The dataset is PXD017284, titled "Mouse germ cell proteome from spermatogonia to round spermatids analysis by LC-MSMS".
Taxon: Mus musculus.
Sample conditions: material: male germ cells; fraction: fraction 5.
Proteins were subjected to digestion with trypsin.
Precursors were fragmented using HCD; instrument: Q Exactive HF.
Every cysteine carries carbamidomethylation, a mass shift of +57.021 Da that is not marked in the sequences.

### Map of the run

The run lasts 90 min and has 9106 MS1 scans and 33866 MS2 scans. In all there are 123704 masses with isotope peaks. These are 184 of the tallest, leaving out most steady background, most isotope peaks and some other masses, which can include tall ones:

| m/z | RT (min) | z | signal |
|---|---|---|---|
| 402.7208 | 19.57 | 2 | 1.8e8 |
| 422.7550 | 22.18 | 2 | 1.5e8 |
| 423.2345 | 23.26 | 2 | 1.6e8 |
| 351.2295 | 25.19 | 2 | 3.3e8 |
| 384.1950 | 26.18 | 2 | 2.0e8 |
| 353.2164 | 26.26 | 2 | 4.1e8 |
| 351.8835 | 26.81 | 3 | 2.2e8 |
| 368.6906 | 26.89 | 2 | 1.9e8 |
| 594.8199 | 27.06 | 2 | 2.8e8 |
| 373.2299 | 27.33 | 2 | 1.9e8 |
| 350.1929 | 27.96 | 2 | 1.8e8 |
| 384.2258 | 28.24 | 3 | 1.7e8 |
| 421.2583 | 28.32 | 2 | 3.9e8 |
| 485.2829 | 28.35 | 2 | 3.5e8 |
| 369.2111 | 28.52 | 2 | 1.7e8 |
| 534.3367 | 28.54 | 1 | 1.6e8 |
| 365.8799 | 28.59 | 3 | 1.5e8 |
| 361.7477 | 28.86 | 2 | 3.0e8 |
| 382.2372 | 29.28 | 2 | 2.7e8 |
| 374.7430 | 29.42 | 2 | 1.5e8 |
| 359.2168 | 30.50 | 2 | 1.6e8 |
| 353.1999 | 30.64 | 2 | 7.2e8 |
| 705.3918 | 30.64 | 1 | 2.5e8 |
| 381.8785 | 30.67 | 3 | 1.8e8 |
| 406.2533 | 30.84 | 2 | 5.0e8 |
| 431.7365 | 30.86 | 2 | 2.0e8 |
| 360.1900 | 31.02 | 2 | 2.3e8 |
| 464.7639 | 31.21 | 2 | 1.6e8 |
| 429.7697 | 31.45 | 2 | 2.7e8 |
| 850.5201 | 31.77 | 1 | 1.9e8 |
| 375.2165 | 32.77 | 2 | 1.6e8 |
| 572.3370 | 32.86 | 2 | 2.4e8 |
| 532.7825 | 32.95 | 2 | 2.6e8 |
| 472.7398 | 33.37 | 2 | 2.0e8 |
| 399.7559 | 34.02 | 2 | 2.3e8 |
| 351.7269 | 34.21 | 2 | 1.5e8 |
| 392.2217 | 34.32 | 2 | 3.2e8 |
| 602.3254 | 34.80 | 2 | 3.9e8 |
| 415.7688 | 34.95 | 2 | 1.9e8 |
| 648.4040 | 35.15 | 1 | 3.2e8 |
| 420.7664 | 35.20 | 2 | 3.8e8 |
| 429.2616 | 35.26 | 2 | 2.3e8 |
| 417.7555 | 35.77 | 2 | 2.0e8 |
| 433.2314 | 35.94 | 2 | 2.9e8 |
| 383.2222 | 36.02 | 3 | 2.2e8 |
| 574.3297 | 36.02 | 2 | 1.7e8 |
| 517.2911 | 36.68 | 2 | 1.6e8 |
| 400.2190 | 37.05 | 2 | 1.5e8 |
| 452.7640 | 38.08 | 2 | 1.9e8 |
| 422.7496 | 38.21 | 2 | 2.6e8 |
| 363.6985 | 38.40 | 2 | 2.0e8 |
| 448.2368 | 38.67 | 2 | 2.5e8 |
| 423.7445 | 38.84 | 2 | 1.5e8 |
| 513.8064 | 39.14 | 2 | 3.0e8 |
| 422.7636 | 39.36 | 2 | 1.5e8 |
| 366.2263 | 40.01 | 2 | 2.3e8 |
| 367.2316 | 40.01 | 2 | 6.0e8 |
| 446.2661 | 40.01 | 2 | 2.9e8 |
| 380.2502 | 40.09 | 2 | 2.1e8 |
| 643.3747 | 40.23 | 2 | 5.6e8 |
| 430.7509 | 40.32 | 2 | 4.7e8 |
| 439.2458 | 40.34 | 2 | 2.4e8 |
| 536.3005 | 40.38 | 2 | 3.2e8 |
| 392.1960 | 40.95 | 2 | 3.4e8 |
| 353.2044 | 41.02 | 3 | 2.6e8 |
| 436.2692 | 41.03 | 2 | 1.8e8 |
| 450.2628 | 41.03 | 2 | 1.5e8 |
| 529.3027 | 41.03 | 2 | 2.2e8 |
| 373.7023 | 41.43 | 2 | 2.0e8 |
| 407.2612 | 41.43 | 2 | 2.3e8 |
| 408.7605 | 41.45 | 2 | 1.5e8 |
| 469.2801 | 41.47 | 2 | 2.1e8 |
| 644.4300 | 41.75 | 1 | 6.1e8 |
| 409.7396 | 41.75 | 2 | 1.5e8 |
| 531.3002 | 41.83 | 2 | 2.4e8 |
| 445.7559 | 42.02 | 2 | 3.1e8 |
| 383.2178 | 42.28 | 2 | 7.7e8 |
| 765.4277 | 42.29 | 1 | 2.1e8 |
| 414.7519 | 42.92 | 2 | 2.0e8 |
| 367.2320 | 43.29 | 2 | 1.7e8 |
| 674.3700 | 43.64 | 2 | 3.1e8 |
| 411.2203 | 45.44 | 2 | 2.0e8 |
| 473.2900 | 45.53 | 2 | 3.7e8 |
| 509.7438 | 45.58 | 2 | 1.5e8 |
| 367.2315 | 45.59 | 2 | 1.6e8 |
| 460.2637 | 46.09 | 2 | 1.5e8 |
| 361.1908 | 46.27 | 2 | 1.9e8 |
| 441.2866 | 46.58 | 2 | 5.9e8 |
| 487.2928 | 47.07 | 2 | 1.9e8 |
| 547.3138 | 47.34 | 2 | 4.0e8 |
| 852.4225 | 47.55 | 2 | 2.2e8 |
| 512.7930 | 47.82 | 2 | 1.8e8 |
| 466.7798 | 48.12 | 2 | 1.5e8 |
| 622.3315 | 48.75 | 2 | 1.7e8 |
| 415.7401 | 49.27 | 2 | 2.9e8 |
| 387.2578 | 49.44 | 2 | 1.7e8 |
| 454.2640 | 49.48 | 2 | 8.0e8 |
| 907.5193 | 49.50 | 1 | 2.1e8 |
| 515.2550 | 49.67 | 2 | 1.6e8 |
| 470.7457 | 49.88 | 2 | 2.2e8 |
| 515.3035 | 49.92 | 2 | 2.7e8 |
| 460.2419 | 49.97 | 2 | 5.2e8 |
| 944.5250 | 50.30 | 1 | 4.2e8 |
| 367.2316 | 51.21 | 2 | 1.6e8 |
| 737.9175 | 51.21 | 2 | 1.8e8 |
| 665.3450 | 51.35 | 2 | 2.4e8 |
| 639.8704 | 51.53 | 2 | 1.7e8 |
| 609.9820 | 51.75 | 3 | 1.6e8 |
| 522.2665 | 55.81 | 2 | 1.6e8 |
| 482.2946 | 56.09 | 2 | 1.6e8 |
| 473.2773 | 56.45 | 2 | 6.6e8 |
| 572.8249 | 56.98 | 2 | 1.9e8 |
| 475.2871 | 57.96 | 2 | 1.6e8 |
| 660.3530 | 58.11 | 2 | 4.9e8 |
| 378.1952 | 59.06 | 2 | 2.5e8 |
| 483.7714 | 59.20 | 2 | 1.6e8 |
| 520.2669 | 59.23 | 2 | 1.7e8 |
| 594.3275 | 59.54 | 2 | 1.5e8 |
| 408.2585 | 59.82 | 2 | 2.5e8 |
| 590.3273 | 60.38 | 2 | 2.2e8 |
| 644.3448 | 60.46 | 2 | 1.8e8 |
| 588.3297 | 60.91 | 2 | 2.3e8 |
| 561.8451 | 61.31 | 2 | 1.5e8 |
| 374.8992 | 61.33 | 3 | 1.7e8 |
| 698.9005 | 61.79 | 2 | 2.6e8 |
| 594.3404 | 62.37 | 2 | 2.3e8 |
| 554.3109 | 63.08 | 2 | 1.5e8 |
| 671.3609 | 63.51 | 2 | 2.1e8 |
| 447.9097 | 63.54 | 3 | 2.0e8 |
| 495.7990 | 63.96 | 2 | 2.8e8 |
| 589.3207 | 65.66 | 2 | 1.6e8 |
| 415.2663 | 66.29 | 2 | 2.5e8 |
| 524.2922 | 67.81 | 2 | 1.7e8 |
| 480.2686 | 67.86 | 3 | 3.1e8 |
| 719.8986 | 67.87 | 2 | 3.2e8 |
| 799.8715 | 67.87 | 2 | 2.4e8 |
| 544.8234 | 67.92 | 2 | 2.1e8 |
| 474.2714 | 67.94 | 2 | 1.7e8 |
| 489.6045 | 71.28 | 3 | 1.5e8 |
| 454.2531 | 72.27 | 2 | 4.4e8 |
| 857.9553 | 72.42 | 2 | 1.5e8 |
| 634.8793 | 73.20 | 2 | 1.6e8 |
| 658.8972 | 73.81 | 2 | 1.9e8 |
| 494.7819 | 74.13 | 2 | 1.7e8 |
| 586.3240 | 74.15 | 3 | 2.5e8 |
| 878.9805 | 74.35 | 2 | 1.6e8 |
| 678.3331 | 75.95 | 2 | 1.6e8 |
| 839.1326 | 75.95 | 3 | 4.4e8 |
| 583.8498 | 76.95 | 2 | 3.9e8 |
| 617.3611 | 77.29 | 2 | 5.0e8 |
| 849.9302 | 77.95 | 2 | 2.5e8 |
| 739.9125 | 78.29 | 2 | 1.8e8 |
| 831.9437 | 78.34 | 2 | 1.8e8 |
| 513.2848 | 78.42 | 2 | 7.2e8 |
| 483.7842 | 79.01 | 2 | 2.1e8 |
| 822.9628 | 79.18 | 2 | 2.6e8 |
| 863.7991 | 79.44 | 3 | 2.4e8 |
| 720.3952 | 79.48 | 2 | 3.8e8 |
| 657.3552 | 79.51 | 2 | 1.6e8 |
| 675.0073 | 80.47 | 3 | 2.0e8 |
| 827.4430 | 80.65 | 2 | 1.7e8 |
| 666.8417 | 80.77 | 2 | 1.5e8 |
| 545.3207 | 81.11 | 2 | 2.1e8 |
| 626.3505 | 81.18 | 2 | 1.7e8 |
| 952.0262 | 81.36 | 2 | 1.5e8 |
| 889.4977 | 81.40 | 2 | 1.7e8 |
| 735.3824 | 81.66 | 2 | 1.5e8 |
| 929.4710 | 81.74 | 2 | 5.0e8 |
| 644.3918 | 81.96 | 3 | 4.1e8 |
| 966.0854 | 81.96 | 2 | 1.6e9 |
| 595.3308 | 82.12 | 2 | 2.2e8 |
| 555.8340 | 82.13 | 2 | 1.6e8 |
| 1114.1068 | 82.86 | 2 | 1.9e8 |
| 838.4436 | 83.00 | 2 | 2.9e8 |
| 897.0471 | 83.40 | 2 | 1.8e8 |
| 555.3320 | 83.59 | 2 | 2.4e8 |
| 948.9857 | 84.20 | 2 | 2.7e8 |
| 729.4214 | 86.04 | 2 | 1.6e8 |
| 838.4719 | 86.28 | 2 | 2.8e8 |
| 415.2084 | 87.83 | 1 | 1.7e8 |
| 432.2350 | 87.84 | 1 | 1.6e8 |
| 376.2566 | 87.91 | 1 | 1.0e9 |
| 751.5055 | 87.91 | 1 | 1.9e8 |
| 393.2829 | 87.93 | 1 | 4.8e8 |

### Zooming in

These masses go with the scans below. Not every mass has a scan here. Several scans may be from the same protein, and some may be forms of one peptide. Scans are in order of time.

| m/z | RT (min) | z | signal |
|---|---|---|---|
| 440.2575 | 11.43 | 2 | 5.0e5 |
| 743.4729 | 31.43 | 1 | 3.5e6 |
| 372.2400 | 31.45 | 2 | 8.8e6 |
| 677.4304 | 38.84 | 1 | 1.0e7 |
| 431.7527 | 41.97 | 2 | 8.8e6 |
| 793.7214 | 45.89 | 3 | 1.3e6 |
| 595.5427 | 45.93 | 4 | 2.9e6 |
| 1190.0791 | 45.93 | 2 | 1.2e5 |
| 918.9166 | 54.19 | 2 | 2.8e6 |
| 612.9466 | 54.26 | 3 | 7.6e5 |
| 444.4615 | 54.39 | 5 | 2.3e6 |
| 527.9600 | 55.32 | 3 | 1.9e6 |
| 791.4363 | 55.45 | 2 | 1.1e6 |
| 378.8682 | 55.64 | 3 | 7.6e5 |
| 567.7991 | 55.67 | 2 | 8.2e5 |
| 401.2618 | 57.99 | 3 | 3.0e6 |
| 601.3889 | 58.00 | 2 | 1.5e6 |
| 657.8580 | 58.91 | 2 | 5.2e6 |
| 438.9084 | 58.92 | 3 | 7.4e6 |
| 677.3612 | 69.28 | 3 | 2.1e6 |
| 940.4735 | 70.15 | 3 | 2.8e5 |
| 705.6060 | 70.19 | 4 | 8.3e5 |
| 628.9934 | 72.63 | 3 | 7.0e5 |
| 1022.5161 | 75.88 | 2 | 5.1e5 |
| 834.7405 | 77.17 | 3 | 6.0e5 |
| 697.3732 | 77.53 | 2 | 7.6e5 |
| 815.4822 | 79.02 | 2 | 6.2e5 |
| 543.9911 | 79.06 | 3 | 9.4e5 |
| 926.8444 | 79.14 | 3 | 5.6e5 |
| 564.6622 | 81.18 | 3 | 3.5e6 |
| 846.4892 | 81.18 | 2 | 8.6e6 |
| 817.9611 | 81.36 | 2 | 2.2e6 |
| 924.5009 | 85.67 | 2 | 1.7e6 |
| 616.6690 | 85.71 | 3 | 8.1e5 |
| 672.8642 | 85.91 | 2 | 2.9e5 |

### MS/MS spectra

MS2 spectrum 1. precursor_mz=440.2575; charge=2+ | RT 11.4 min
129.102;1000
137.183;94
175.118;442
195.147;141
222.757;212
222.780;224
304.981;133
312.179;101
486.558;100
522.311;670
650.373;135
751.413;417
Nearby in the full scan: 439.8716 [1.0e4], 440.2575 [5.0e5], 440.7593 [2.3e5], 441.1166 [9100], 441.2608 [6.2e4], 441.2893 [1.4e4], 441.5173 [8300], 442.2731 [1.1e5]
Assigned peaks:
175.12: y(1)
312.18: y(2)
522.31: y(4)
650.37: y(5)
751.41: y(6)
Proposed sequence: KTQPLHR
Posterior probability: 0.99
Also possible: none in contention

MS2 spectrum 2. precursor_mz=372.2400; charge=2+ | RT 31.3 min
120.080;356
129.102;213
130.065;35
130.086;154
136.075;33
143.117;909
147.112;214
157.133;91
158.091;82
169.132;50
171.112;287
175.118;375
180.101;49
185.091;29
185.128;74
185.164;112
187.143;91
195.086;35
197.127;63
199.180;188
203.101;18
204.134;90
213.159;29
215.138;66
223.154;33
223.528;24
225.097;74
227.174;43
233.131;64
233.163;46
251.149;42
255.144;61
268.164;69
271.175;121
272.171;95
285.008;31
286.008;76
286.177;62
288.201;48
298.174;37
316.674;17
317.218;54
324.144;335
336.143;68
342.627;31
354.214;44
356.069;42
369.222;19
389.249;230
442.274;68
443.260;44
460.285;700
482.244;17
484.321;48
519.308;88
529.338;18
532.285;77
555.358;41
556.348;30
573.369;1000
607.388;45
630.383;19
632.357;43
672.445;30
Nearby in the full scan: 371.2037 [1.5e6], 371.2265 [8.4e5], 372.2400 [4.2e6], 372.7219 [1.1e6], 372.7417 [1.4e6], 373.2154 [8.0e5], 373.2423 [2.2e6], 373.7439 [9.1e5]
Assigned peaks:
175.12: y(1)
288.20: y(2)
389.25: y(3)
460.29: y(4)
573.37: y(5)
171.11: b(2)
158.09: y(1)-17
271.18: y(2)-17
442.27: y(4)-18
443.26: y(4)-17
555.36: y(5)-18
143.12: a(2)
157.13: internal IA-28
185.13: internal IA
185.16: internal VI-28
187.14: internal TL-28
197.13: internal TL-18
213.16: internal VI
215.14: internal TL
268.16: internal IAT-18
286.18: internal IAT
Proposed sequence: AVIATLR
Posterior probability: 0.99
Also possible: none in contention

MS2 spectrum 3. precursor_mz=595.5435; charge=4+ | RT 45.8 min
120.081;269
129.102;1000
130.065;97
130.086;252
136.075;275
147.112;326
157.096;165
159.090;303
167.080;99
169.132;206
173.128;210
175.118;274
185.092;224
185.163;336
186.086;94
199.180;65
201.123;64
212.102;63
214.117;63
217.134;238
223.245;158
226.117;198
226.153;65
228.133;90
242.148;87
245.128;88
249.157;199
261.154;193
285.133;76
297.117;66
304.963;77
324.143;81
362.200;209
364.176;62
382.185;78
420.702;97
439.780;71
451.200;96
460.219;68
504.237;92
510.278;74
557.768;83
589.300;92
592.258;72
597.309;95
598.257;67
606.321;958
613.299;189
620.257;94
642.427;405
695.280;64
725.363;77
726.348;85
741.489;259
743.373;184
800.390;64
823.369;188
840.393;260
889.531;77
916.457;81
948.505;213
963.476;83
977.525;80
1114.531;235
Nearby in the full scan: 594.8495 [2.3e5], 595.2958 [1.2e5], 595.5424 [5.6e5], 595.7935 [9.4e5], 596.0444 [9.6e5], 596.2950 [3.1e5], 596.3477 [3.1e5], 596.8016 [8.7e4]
Assigned peaks:
147.11: y(1)
261.15: y(2)
362.20: y(3)
606.32: y(5)
743.37: y(6)
1114.53: y(9)
557.77: y(9)^2+
226.15: b(2)
510.28: b(4)
726.35: b(6)
840.39: b(7)
420.70: b(7)^2+
129.10: y(1)-18
130.09: y(1)-17
589.30: y(5)-17
725.36: y(6)-18
823.37: b(7)-17
460.22: b(8)-18^2+
504.24: b(9)-17^2+
382.19: internal PFH
598.26: internal PFHTD
120.08: immonium F
159.09: immonium W
Proposed sequence: KPFHTDNPSIQGQWHPFTNK
Posterior probability: 0.99
Also possible: none in contention

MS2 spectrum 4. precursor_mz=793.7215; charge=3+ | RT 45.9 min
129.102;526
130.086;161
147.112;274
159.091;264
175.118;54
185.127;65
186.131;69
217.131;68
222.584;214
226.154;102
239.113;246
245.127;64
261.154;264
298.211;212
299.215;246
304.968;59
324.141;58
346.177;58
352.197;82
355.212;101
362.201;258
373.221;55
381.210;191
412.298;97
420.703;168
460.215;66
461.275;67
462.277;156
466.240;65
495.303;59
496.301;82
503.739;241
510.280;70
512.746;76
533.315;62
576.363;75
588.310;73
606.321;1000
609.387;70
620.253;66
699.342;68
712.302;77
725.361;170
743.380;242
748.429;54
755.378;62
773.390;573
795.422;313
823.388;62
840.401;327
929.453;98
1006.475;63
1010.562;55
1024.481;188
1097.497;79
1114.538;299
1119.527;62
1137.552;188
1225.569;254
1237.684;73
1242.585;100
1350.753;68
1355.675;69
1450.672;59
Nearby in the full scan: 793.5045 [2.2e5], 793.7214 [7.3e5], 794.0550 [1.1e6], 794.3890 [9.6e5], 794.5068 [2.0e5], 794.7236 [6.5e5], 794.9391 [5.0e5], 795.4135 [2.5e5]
The same neutral mass as scan 3, at another charge and at about the same time. The peaks in common include that scan's b(7), b(7)^2+, y(1), y(2), y(3), y(5), y(6) and y(9).
Assigned peaks:
147.11: y(1)
261.15: y(2)
362.20: y(3)
606.32: y(5)
743.38: y(6)
929.45: y(7)
1114.54: y(9)
1242.59: y(10)
1355.68: y(11)
226.15: b(2)
373.22: b(3)
510.28: b(4)
840.40: b(7)
420.70: b(7)^2+
1024.48: b(9)
512.75: b(9)^2+
1137.55: b(10)
129.10: y(1)-18
130.09: y(1)-17
588.31: y(5)-18
725.36: y(6)-18
1225.57: y(10)-17
355.21: b(3)-18
1006.48: b(9)-18
503.74: b(9)-18^2+
217.13: internal PF-28
239.11: internal HT
245.13: internal PF
324.14: internal WH
460.22: internal PFTN
712.30: internal PFHTDN
159.09: immonium W
Proposed sequence: KPFHTDNPSIQGQWHPFTNK
Posterior probability: 0.99
Also possible: none in contention

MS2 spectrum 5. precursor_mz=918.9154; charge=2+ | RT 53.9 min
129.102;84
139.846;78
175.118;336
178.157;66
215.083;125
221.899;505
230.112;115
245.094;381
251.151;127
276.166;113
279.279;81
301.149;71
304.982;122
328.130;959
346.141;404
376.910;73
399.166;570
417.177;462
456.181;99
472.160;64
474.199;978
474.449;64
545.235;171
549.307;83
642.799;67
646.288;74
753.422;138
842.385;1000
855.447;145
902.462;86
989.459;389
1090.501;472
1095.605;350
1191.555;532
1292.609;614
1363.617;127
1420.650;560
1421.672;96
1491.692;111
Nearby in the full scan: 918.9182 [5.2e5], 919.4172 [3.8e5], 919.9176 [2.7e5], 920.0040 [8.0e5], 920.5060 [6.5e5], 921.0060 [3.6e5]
Assigned peaks:
175.12: y(1)
276.17: y(2)
842.39: y(7)
989.46: y(8)
1090.50: y(9)
1191.56: y(10)
1292.61: y(11)
1363.62: y(12)
1420.65: y(13)
1491.69: y(14)
245.09: b(2)
346.14: b(3)
417.18: b(4)
474.20: b(5)
545.24: b(6)
646.29: b(7)
328.13: b(3)-18
399.17: b(4)-18
456.18: b(5)-18
230.11: internal TAG
301.15: internal TAGA
Proposed sequence: [Acetyl]-AMTAGATTTFPMSNHTR
Posterior probability: 0.99
Also possible: none in contention

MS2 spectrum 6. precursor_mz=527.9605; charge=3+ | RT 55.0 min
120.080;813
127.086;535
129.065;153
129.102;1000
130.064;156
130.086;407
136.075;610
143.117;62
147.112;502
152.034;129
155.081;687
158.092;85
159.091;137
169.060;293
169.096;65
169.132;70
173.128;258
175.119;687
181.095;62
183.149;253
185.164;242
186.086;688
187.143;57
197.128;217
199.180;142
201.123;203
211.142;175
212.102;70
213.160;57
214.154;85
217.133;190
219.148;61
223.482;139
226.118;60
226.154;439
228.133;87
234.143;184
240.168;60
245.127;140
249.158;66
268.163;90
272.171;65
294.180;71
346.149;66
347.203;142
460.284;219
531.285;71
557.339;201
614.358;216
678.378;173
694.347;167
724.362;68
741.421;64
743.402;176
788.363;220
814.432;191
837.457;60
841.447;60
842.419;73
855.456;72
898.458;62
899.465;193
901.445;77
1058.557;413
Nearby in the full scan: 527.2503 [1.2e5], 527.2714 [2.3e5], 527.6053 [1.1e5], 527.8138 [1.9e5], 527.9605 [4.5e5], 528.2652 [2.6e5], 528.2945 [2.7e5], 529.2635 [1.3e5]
Assigned peaks:
175.12: y(1)
347.20: y(3)
460.28: y(4)
557.34: y(5)
614.36: y(6)
743.40: y(7)
814.43: y(8)
1058.56: y(10)
186.09: b(2)
169.06: b(2)-17
158.09: a(2)
268.16: internal GPL
120.08: immonium F
Proposed sequence: GQLPKPFAEGPLATR
Posterior probability: 0.99
Also possible: none in contention

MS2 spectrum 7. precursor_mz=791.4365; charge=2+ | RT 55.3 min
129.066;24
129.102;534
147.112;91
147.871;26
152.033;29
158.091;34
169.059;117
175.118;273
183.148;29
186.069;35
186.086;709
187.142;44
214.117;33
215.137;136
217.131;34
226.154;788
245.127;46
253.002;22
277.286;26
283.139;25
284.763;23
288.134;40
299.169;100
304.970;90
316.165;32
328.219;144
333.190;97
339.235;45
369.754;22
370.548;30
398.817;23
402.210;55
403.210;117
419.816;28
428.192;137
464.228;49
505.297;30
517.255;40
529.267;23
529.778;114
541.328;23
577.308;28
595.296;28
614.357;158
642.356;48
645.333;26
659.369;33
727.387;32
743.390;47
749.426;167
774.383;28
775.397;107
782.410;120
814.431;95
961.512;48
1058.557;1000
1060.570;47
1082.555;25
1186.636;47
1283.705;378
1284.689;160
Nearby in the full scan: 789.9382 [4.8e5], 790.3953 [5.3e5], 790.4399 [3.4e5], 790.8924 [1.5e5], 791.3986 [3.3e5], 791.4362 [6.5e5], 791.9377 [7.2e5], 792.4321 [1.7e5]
The same neutral mass as scan 6, at another charge and at about the same time. Recurring here: scan 6's b(2), y(1), y(6), y(7), y(8) and y(10).
Assigned peaks:
175.12: y(1)
614.36: y(6)
743.39: y(7)
814.43: y(8)
961.51: y(9)
1058.56: y(10)
529.78: y(10)^2+
1186.64: y(11)
1283.71: y(12)
642.36: y(12)^2+
186.09: b(2)
299.17: b(3)
169.06: b(2)-17
158.09: a(2)
217.13: internal PF-28
226.15: internal PK
245.13: internal PF
316.17: internal PFA
339.24: internal LPK
Proposed sequence: GQLPKPFAEGPLATR
Posterior probability: 0.99
Also possible: none in contention

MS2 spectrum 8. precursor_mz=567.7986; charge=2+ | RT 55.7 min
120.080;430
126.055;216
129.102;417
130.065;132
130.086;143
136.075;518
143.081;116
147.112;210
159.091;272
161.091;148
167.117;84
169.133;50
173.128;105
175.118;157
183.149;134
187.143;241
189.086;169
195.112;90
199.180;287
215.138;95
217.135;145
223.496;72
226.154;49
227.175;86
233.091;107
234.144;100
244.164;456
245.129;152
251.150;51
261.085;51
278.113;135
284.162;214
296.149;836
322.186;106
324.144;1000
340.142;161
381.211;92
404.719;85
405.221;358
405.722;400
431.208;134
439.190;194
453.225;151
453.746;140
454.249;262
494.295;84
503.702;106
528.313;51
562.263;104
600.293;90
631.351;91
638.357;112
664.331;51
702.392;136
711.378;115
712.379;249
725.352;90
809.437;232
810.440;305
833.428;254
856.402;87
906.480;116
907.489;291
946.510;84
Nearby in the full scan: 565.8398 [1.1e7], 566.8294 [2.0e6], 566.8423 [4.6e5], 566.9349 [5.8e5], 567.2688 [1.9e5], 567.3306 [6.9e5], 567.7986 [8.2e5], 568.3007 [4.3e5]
Assigned peaks:
147.11: y(1)
234.14: y(2)
381.21: y(3)
494.30: y(4)
631.35: y(5)
702.39: y(6)
833.43: y(7)
946.51: y(8)
189.09: b(2)
129.10: y(1)-18
130.09: y(1)-17
284.16: b(3)-18
161.09: a(2)
120.08: immonium F
Proposed sequence: STIMAHLFSK
Posterior probability: 0.99
Also possible: none in contention

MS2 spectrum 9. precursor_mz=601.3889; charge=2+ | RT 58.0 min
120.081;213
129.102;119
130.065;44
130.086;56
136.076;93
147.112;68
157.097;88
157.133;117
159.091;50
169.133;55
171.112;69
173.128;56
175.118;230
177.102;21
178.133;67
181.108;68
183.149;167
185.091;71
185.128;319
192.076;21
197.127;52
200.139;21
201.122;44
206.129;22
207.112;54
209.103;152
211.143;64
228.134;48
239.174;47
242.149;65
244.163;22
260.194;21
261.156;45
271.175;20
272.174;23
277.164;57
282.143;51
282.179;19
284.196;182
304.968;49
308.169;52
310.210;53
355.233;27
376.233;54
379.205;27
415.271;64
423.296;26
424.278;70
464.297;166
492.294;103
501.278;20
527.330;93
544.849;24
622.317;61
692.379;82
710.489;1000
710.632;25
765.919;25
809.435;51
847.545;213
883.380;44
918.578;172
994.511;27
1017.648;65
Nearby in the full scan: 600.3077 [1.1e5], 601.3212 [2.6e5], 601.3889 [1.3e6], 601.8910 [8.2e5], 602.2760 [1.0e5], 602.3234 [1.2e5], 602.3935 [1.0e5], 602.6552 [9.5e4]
Assigned peaks:
175.12: y(1)
710.49: y(6)
847.55: y(7)
424.28: y(7)^2+
918.58: y(8)
1017.65: y(9)
544.85: y(10)^2+
185.13: b(2)
284.20: b(3)
355.23: b(4)
492.29: b(5)
271.18: y(2)-17
157.13: a(2)
464.30: a(5)
169.13: internal PV-28
171.11: internal AV
181.11: internal AH-28
197.13: internal PV
209.10: internal AH
242.15: internal AVA
308.17: internal VAH
310.21: internal PVL
379.21: internal AVAH
423.30: internal PVLL
Proposed sequence: LAVAHPVLLLR
Posterior probability: 0.99
Also possible: none in contention

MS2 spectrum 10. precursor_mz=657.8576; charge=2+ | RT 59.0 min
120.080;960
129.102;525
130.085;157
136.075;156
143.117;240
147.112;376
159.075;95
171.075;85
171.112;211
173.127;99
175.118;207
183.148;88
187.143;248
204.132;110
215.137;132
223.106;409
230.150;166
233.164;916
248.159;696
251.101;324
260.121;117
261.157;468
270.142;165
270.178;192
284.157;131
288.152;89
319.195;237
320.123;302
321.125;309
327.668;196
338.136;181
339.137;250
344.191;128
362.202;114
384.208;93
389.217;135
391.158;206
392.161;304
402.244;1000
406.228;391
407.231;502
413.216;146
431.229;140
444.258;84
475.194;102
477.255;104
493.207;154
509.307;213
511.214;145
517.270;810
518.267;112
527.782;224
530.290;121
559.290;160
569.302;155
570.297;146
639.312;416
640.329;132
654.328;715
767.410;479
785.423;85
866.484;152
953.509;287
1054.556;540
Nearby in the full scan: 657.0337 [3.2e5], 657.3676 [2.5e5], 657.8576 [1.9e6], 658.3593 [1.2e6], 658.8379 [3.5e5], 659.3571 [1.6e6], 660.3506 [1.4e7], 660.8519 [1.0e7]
Assigned peaks:
175.12: y(1)
402.24: y(4)
517.27: y(5)
654.33: y(6)
327.67: y(6)^2+
767.41: y(7)
384.21: y(7)^2+
866.48: y(8)
953.51: y(9)
477.26: y(9)^2+
1054.56: y(10)
527.78: y(10)^2+
261.16: b(2)
362.20: b(3)
344.19: b(3)-18
431.23: b(4)-18
530.29: b(5)-18
233.16: a(2)
143.12: internal GL-28
171.11: internal GL
187.14: internal LT-28
215.14: internal LT
270.14: internal TSV-18
288.15: internal TSV
120.08: immonium F
Proposed sequence: FLTSVLHN[Deamidated]GLGR
Posterior probability: 0.99
Also possible: none in contention

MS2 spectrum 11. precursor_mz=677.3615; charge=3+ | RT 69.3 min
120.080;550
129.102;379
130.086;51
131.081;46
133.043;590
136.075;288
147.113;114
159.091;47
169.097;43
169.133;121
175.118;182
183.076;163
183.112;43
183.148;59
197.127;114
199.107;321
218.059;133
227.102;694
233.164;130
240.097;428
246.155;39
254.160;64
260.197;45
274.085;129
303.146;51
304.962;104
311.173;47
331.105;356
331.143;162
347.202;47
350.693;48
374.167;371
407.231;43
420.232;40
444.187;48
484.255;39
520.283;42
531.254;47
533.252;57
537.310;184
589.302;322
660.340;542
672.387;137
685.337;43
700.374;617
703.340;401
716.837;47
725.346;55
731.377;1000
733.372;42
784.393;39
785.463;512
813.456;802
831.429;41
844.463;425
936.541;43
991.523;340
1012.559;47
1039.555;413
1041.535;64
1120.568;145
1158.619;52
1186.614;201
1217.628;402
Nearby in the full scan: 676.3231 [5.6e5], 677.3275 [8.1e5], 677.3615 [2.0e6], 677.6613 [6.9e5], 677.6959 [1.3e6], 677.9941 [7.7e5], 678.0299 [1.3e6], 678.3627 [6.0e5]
Assigned peaks:
175.12: y(1)
246.16: y(2)
347.20: y(3)
589.30: y(5)
660.34: y(6)
731.38: y(7)
844.46: y(8)
991.52: y(9)
1120.57: y(10)
1217.63: y(11)
254.16: b(2)
537.31: b(5)
700.37: b(6)
350.69: b(6)^2+
813.46: b(7)
407.23: b(7)^2+
1039.56: b(9)
520.28: b(9)^2+
1186.61: b(10)
831.43: y(15)-18^2+
420.23: b(4)-18
785.46: a(7)
1158.62: a(10)
199.11: internal PE-28
227.10: internal PE
374.17: internal PEF
120.08: immonium F
136.08: immonium Y
Proposed sequence: PRPSVYIPEFIAANQTAR
Posterior probability: 0.99
Also possible: none in contention

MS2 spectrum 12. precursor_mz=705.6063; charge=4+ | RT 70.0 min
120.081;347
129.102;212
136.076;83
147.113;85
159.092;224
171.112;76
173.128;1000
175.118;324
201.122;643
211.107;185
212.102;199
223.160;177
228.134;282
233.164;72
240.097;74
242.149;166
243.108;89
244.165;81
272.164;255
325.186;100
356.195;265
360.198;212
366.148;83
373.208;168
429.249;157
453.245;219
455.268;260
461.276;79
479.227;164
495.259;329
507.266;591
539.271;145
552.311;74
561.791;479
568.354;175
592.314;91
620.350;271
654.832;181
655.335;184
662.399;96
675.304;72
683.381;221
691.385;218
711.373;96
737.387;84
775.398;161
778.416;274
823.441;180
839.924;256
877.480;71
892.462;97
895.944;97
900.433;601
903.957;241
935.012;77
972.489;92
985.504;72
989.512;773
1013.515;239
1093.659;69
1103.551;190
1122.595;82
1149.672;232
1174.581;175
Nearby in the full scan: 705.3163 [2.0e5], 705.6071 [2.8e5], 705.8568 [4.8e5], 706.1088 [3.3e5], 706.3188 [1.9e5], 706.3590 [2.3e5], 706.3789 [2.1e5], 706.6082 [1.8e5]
Assigned peaks:
175.12: y(1)
561.79: y(9)^2+
654.83: y(10)^2+
711.37: y(11)^2+
775.40: y(12)^2+
839.92: y(13)^2+
903.96: y(14)^2+
455.27: b(4)
568.35: b(5)
683.38: b(6)
900.43: b(8)
1013.52: b(9)
507.27: b(9)^2+
159.09: immonium W
655.34: y(10)^2+ iso1
Proposed sequence: RAQVLDCGLQEQLWPHMESLRPR
Posterior probability: 0.99
Also possible: none in contention

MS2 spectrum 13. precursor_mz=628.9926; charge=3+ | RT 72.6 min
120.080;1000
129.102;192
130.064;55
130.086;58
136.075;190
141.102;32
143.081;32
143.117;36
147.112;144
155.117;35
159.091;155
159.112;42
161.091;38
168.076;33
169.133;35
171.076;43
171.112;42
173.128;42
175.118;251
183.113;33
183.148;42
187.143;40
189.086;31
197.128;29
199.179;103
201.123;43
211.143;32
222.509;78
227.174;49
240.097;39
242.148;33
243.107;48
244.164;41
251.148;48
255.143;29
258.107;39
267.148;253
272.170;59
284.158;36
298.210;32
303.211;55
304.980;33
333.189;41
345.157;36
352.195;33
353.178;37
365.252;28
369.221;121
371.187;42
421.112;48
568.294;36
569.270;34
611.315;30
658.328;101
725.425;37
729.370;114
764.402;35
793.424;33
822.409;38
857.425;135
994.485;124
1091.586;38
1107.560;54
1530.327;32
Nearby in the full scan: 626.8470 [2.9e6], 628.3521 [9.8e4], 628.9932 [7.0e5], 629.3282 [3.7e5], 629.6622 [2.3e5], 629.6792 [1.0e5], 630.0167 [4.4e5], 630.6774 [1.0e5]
Assigned peaks:
175.12: y(1)
272.17: y(2)
369.22: y(3)
658.33: y(6)
729.37: y(7)
857.43: y(8)
994.49: y(9)
1107.56: y(10)
255.14: y(2)-17
352.20: y(3)-17
267.15: a(2)
199.18: internal LI-28
227.17: internal LI
240.10: internal QE-18
251.15: internal LH
258.11: internal QE
353.18: internal QEL-18
371.19: internal QEL
120.08: immonium F
Proposed sequence: FFQELILHQASMAPPR
Posterior probability: 0.98
Also possible: none in contention

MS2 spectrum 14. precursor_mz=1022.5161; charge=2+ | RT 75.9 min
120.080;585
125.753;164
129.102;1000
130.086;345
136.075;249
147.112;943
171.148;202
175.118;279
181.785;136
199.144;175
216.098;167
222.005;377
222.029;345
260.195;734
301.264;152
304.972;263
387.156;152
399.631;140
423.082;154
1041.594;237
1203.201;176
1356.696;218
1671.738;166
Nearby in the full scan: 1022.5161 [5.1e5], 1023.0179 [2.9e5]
Assigned peaks: nothing assigned
Proposed sequence: unidentified

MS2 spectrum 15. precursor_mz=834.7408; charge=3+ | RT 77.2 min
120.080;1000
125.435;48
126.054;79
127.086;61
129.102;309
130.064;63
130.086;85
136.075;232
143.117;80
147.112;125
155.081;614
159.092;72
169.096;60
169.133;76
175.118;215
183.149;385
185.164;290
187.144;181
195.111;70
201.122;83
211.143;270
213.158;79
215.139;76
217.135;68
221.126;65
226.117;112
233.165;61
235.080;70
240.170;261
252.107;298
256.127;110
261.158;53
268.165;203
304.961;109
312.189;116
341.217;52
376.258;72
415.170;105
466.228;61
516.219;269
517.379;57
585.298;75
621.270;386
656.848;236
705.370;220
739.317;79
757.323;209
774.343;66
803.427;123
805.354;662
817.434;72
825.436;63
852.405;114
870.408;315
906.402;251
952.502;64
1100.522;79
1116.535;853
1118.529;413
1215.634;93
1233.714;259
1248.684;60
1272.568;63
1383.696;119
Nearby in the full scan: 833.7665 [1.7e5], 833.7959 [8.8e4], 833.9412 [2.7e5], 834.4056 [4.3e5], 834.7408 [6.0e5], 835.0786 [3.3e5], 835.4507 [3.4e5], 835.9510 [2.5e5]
Assigned peaks:
147.11: y(1)
621.27: y(5)
805.35: y(7)
906.40: y(8)
1116.54: y(10)
1383.70: y(13)
252.11: b(2)
415.17: b(3)
516.22: b(4)
757.32: b(7)
870.41: b(8)
1118.53: b(10)
129.10: y(1)-18
130.09: y(1)-17
235.08: b(2)-17
739.32: b(7)-18
852.41: b(8)-18
1100.52: b(10)-18
127.09: internal PG-28
155.08: internal PG
183.15: internal LP-28
187.14: internal LT-28
201.12: internal SI
211.14: internal LP
215.14: internal LT
233.17: internal IF-28
256.13: internal TPG
261.16: internal IF
268.17: internal PGL
312.19: internal PLT
120.08: immonium F
136.08: immonium Y
Proposed sequence: NHYTPGSIFTPGLPLTPSPMMDK as its M+1 isotope
Posterior probability: 0.99
Also possible: none in contention

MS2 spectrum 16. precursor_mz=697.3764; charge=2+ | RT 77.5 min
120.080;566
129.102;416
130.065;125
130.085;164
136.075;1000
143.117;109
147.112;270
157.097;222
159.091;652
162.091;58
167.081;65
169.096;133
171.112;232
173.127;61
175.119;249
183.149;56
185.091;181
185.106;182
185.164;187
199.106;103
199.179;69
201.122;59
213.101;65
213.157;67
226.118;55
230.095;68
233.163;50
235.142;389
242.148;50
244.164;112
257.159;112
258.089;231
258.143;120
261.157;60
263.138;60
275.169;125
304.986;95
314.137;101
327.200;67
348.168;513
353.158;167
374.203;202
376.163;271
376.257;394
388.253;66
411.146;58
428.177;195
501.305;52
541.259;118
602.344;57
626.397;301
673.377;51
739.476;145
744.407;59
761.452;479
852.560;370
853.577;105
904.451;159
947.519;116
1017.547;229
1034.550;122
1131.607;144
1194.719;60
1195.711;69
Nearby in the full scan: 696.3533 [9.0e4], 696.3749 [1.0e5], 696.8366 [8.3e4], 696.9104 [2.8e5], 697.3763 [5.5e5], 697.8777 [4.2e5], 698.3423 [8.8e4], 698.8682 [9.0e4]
Assigned peaks:
147.11: y(1)
275.17: y(2)
388.25: y(3)
761.45: y(6)
947.52: y(7)
1034.55: y(8)
1131.61: y(9)
263.14: b(2)
129.10: y(1)-18
130.09: y(1)-17
257.16: y(2)-18
258.14: y(2)-17
1017.55: y(8)-17
235.14: a(2)
374.20: internal PYL
136.08: immonium Y
159.09: immonium W
Proposed sequence: VYPSWPYLLQK
Posterior probability: 0.99
Also possible: none in contention

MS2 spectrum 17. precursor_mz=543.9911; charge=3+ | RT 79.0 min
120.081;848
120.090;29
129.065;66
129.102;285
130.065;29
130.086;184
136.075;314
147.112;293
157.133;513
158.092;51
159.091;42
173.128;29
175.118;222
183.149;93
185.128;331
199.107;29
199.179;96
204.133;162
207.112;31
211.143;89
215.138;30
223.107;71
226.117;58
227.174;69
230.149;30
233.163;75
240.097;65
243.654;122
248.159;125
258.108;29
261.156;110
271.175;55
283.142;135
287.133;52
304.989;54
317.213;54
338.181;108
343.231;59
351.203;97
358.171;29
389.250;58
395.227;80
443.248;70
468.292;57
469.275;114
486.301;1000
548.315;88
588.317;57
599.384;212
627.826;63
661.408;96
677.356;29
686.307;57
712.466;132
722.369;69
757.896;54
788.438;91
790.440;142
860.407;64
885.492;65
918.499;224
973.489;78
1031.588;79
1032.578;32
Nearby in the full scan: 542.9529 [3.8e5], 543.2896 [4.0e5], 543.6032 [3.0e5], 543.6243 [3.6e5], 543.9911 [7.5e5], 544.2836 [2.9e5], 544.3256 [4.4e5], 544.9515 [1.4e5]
Assigned peaks:
175.12: y(1)
389.25: y(3)
486.30: y(4)
243.65: y(4)^2+
599.38: y(5)
712.47: y(6)
338.18: b(3)
548.32: b(5)
661.41: b(6)
790.44: b(7)
918.50: b(8)
1031.59: b(9)
158.09: y(1)-17
271.18: y(2)-17
468.29: y(4)-18
469.28: y(4)-17
173.13: a(2)
Proposed sequence: LSHPLLEQLLPTLR
Posterior probability: 0.99
Also possible: none in contention

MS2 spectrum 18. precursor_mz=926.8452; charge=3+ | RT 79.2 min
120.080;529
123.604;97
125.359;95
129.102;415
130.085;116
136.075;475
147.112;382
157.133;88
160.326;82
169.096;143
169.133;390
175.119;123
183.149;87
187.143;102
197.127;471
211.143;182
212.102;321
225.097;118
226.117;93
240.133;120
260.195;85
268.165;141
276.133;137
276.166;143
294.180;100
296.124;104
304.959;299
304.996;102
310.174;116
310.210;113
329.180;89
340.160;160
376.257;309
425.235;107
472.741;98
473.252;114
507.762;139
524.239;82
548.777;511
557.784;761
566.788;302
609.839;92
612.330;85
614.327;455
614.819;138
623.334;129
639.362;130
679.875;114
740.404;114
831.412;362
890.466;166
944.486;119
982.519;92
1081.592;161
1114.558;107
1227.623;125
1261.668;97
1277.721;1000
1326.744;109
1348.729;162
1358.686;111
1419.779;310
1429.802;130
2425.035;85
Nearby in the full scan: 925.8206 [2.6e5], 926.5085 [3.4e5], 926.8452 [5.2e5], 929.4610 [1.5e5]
Assigned peaks:
147.11: y(1)
740.40: y(6)
982.52: y(8)
1081.59: y(9)
1277.72: y(11)
639.36: y(11)^2+
1419.78: y(13)
524.24: b(5)
831.41: b(8)
944.49: b(9)
566.79: b(11)^2+
623.33: b(12)^2+
679.88: b(13)^2+
1429.80: b(14)
129.10: y(1)-18
130.09: y(1)-17
1114.56: b(11)-18
557.78: b(11)-18^2+
614.33: b(12)-18^2+
240.13: internal AAP
268.17: internal APV
425.24: internal PVVE
Proposed sequence: DTAVHHAVLSTLIAAPVVEISHQLQK as its M+1 isotope
Posterior probability: 0.90
Also possible: none in contention

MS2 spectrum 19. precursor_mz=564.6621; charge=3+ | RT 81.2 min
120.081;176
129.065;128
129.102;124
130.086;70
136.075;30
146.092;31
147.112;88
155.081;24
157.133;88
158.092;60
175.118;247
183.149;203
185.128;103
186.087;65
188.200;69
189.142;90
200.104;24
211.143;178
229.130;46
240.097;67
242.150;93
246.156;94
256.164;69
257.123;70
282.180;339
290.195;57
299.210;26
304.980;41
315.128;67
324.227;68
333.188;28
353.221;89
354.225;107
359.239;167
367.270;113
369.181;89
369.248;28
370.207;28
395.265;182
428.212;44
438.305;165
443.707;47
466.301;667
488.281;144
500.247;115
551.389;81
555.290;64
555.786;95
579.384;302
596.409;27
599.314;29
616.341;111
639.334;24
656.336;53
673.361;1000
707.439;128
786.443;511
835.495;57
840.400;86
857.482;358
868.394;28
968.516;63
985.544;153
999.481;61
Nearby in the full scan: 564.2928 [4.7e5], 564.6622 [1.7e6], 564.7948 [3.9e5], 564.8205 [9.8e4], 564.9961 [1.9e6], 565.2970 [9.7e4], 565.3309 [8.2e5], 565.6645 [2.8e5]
Assigned peaks:
175.12: y(1)
246.16: y(2)
359.24: y(3)
488.28: y(4)
616.34: y(5)
673.36: y(6)
786.44: y(7)
857.48: y(8)
985.54: y(9)
211.14: b(2)
282.18: b(3)
395.27: b(4)
466.30: b(5)
579.38: b(6)
707.44: b(7)
835.50: b(8)
158.09: y(1)-17
229.13: y(2)-17
599.31: y(5)-17
656.34: y(6)-17
968.52: y(9)-17
183.15: a(2)
367.27: a(4)
438.31: a(5)
551.39: a(6)
157.13: internal LA-28
185.13: internal LA
186.09: internal GQ
200.10: internal QA
242.15: internal LQ
256.16: internal ALA
257.12: internal QQ
315.13: internal GQE
369.25: internal LALA
370.21: internal LQQ
428.21: internal LGQE
Proposed sequence: PLALALQQALGQELAR
Posterior probability: 0.99
Also possible: none in contention

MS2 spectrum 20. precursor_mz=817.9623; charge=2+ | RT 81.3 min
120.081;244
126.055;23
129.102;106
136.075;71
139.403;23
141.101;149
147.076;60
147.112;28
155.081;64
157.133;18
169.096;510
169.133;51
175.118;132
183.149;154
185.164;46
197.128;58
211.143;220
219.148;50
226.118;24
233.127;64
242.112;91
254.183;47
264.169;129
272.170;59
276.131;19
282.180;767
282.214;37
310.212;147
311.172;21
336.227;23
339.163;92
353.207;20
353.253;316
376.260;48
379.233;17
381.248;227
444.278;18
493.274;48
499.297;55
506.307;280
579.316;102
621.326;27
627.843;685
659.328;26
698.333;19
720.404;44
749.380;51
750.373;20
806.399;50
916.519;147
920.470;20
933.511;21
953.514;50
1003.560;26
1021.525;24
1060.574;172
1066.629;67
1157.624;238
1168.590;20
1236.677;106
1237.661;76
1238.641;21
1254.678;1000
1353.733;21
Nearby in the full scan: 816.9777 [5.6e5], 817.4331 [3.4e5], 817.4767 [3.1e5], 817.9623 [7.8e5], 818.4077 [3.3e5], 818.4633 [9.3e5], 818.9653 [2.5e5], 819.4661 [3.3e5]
Assigned peaks:
175.12: y(1)
506.31: y(4)
621.33: y(5)
720.40: y(6)
916.52: y(8)
1003.56: y(9)
1060.57: y(10)
1157.62: y(11)
579.32: y(11)^2+
1254.68: y(12)
627.84: y(12)^2+
169.10: b(2)
282.18: b(3)
381.25: b(4)
493.27: y(9)-18^2+
1236.68: y(12)-18
1237.66: y(12)-17
264.17: b(3)-18
141.10: a(2)
254.18: a(3)
353.25: a(4)
155.08: internal PG
169.13: internal VP-28
183.15: internal PL-28
197.13: internal VP
211.14: internal PL
242.11: internal PGS
310.21: internal PLV
339.16: internal PPGS
120.08: immonium F
Proposed sequence: APLVPPGSPVVN[Deamidated]ALFR
Posterior probability: 0.99
Also possible: none in contention

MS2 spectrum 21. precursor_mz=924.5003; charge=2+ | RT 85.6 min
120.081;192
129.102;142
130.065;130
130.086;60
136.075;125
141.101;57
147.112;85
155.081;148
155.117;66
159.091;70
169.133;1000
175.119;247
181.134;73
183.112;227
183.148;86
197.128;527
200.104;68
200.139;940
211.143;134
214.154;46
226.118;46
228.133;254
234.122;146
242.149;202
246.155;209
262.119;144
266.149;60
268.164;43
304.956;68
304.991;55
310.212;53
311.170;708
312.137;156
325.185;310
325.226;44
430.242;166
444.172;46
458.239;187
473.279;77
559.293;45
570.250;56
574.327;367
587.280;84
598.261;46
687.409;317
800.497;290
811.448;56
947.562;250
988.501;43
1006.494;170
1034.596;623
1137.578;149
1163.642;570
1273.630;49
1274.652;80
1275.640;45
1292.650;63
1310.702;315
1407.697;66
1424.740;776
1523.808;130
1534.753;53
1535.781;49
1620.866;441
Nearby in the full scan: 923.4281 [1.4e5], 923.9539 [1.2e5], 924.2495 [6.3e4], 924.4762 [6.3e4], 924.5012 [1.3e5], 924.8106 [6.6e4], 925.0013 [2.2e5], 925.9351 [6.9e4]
Assigned peaks:
175.12: y(1)
246.16: y(2)
473.28: y(4)
574.33: y(5)
687.41: y(6)
800.50: y(7)
947.56: y(8)
1034.60: y(9)
1163.64: y(10)
1310.70: y(11)
1424.74: y(12)
1523.81: y(13)
1620.87: y(14)
228.13: b(2)
325.19: b(3)
1274.65: b(11)
1407.70: y(12)-17
200.14: a(2)
169.13: internal PV-28
183.15: internal LP-28
197.13: internal PV
211.14: internal LP
234.12: internal NF-28
262.12: internal NF
310.21: internal LPV
311.17: internal PVN
458.24: internal PVNF
587.28: internal PVNFE
120.08: immonium F
Proposed sequence: NLPVNFESFLLTQVAR
Posterior probability: 0.99
Also possible: none in contention

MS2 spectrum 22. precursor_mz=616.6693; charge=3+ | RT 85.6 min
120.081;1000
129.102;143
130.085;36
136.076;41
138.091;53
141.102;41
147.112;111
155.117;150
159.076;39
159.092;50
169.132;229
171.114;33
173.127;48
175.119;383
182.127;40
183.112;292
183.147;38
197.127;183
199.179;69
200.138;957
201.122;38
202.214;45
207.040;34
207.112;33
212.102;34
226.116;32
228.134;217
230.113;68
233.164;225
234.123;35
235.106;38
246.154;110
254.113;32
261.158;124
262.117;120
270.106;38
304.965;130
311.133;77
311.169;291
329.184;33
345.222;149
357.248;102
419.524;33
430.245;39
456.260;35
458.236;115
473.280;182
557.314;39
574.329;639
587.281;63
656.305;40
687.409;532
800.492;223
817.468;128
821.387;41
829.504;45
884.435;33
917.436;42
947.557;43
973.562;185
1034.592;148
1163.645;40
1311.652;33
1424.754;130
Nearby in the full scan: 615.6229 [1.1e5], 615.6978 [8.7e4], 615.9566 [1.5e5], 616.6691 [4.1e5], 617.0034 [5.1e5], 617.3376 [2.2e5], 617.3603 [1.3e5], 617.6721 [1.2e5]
Same neutral mass as scan 21, in a different charge state and at about the same time. Shared peaks include scan 21's y(4), y(5), y(6), y(7), y(8), y(9), y(10) and y(12).
Assigned peaks:
175.12: y(1)
246.15: y(2)
345.22: y(3)
473.28: y(4)
574.33: y(5)
687.41: y(6)
800.49: y(7)
947.56: y(8)
1034.59: y(9)
1163.65: y(10)
1424.75: y(12)
228.13: b(2)
456.26: y(4)-17
200.14: a(2)
169.13: internal PV-28
171.11: internal VA
197.13: internal PV
207.11: internal SF-28
212.10: internal TQ-18
230.11: internal TQ
233.16: internal FL-28
234.12: internal NF-28
235.11: internal SF
261.16: internal FL
262.12: internal NF
311.17: internal PVN
458.24: internal PVNF
587.28: internal PVNFE
120.08: immonium F
Proposed sequence: NLPVNFESFLLTQVAR
Posterior probability: 0.99
Also possible: none in contention

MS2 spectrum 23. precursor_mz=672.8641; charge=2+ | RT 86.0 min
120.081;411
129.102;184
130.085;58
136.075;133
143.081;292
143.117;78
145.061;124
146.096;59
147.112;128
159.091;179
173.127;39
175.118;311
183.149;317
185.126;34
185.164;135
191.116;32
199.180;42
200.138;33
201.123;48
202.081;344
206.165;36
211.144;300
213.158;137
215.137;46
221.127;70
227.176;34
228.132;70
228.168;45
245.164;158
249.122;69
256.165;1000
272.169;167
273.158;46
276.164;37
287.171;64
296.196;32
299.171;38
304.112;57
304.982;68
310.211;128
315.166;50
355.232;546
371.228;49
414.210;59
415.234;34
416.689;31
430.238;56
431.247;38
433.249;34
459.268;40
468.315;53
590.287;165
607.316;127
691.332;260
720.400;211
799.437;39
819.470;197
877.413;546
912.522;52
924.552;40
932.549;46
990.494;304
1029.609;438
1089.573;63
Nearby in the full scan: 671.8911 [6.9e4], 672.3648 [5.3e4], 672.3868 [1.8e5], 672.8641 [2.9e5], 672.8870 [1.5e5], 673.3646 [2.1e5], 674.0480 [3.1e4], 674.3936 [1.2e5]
Assigned peaks:
175.12: y(1)
590.29: y(5)
691.33: y(6)
877.41: y(7)
990.49: y(8)
1089.57: y(9)
143.08: b(1)
256.17: b(2)
355.23: b(3)
468.32: b(4)
228.17: a(2)
185.16: internal IV-28
213.16: internal IV
159.09: immonium W
Proposed sequence: [Carbamyl]-VIVLWTANTER
Posterior probability: 0.85
Also possible: none in contention

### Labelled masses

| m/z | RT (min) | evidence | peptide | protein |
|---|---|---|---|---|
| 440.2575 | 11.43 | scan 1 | KTQPLHR | Nsrp1 |
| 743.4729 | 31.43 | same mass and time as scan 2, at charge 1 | AVIATLR | Ints1 |
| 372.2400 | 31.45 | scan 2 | AVIATLR | Ints1 |
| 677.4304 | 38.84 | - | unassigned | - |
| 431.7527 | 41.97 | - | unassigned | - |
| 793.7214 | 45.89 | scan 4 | KPFHTDNPSIQGQWHPFTNK | Mrpl43 |
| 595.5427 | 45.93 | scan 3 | KPFHTDNPSIQGQWHPFTNK | Mrpl43 |
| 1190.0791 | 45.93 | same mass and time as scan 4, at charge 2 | KPFHTDNPSIQGQWHPFTNK | Mrpl43 |
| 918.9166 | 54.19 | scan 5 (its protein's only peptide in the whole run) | [Acetyl]-AMTAGATTTFPMSNHTR | Stk38l (rests on one peptide) |
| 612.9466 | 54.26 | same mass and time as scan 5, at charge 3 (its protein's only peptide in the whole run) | [Acetyl]-AMTAGATTTFPMSNHTR | Stk38l (rests on one peptide) |
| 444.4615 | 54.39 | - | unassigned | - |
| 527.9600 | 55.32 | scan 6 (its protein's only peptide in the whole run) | GQLPKPFAEGPLATR | Alg9 (rests on one peptide) |
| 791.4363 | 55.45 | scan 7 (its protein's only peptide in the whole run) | GQLPKPFAEGPLATR | Alg9 (rests on one peptide) |
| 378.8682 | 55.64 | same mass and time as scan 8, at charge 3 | STIMAHLFSK | Ints1 |
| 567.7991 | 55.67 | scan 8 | STIMAHLFSK | Ints1 |
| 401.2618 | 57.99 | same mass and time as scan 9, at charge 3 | LAVAHPVLLLR | Ints1 |
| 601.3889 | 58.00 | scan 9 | LAVAHPVLLLR | Ints1 |
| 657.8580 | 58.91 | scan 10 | FLTSVLHN[Deamidated]GLGR | Mrpl43 |
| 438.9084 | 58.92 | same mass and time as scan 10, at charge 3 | FLTSVLHN[Deamidated]GLGR | Mrpl43 |
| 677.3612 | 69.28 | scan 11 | PRPSVYIPEFIAANQTAR | Isyna1 |
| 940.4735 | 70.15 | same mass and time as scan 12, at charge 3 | RAQVLDCGLQEQLWPHMESLRPR | Isyna1 |
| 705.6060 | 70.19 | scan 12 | RAQVLDCGLQEQLWPHMESLRPR | Isyna1 |
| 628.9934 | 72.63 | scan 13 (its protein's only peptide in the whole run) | FFQELILHQASMAPPR | Atad2b (rests on one peptide) |
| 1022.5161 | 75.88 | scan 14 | unassigned | - |
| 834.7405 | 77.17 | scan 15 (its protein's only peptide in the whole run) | NHYTPGSIFTPGLPLTPSPMMDK as its M+1 isotope | Prdm16 (rests on one peptide) |
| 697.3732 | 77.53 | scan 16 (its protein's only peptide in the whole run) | VYPSWPYLLQK | RIKEN cDNA 1700020N01 gene (Q8CF20) (rests on one peptide) |
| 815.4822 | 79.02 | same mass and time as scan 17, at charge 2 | LSHPLLEQLLPTLR | Ncapg2 |
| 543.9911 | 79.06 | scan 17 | LSHPLLEQLLPTLR | Ncapg2 |
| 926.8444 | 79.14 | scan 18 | DTAVHHAVLSTLIAAPVVEISHQLQK as its M+1 isotope | Ncapg2 |
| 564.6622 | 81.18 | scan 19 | PLALALQQALGQELAR | Ints1 |
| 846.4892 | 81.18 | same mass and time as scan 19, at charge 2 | PLALALQQALGQELAR | Ints1 |
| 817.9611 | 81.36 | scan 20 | APLVPPGSPVVN[Deamidated]ALFR | Isyna1 |
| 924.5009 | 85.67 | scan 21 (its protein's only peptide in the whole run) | NLPVNFESFLLTQVAR | Stau1 (rests on one peptide) |
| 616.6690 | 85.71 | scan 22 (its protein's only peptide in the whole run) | NLPVNFESFLLTQVAR | Stau1 (rests on one peptide) |
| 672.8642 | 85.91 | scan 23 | [Carbamyl]-VIVLWTANTER | Isyna1 |

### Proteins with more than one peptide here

- Scans 2, 8, 9 and 19: 4 peptides of Integrator complex subunit 1 (Ints1, Q6P4S8). These scans cover residues 1099-1108, 1377-1392, 1525-1531 and 1874-1884 of its 2195 residues.
- Scans 3, 4 and 10: 2 peptides of Large ribosomal subunit protein mL43 (Mrpl43, Q5RL20). These scans cover residues 10-21 and 117-136 of its 159 residues.
- Scans 11, 12, 20 and 23: 4 peptides of Inositol-3-phosphate synthase 1 (Isyna1, Q9JHU9). These scans cover residues 153-191, 223-233 and 466-481 of its 557 residues.
- Scans 17 and 18: 2 peptides of Condensin-2 complex subunit G2 (Ncapg2, Q6DFV1). These scans cover residues 451-464 and 995-1020 of its 1138 residues.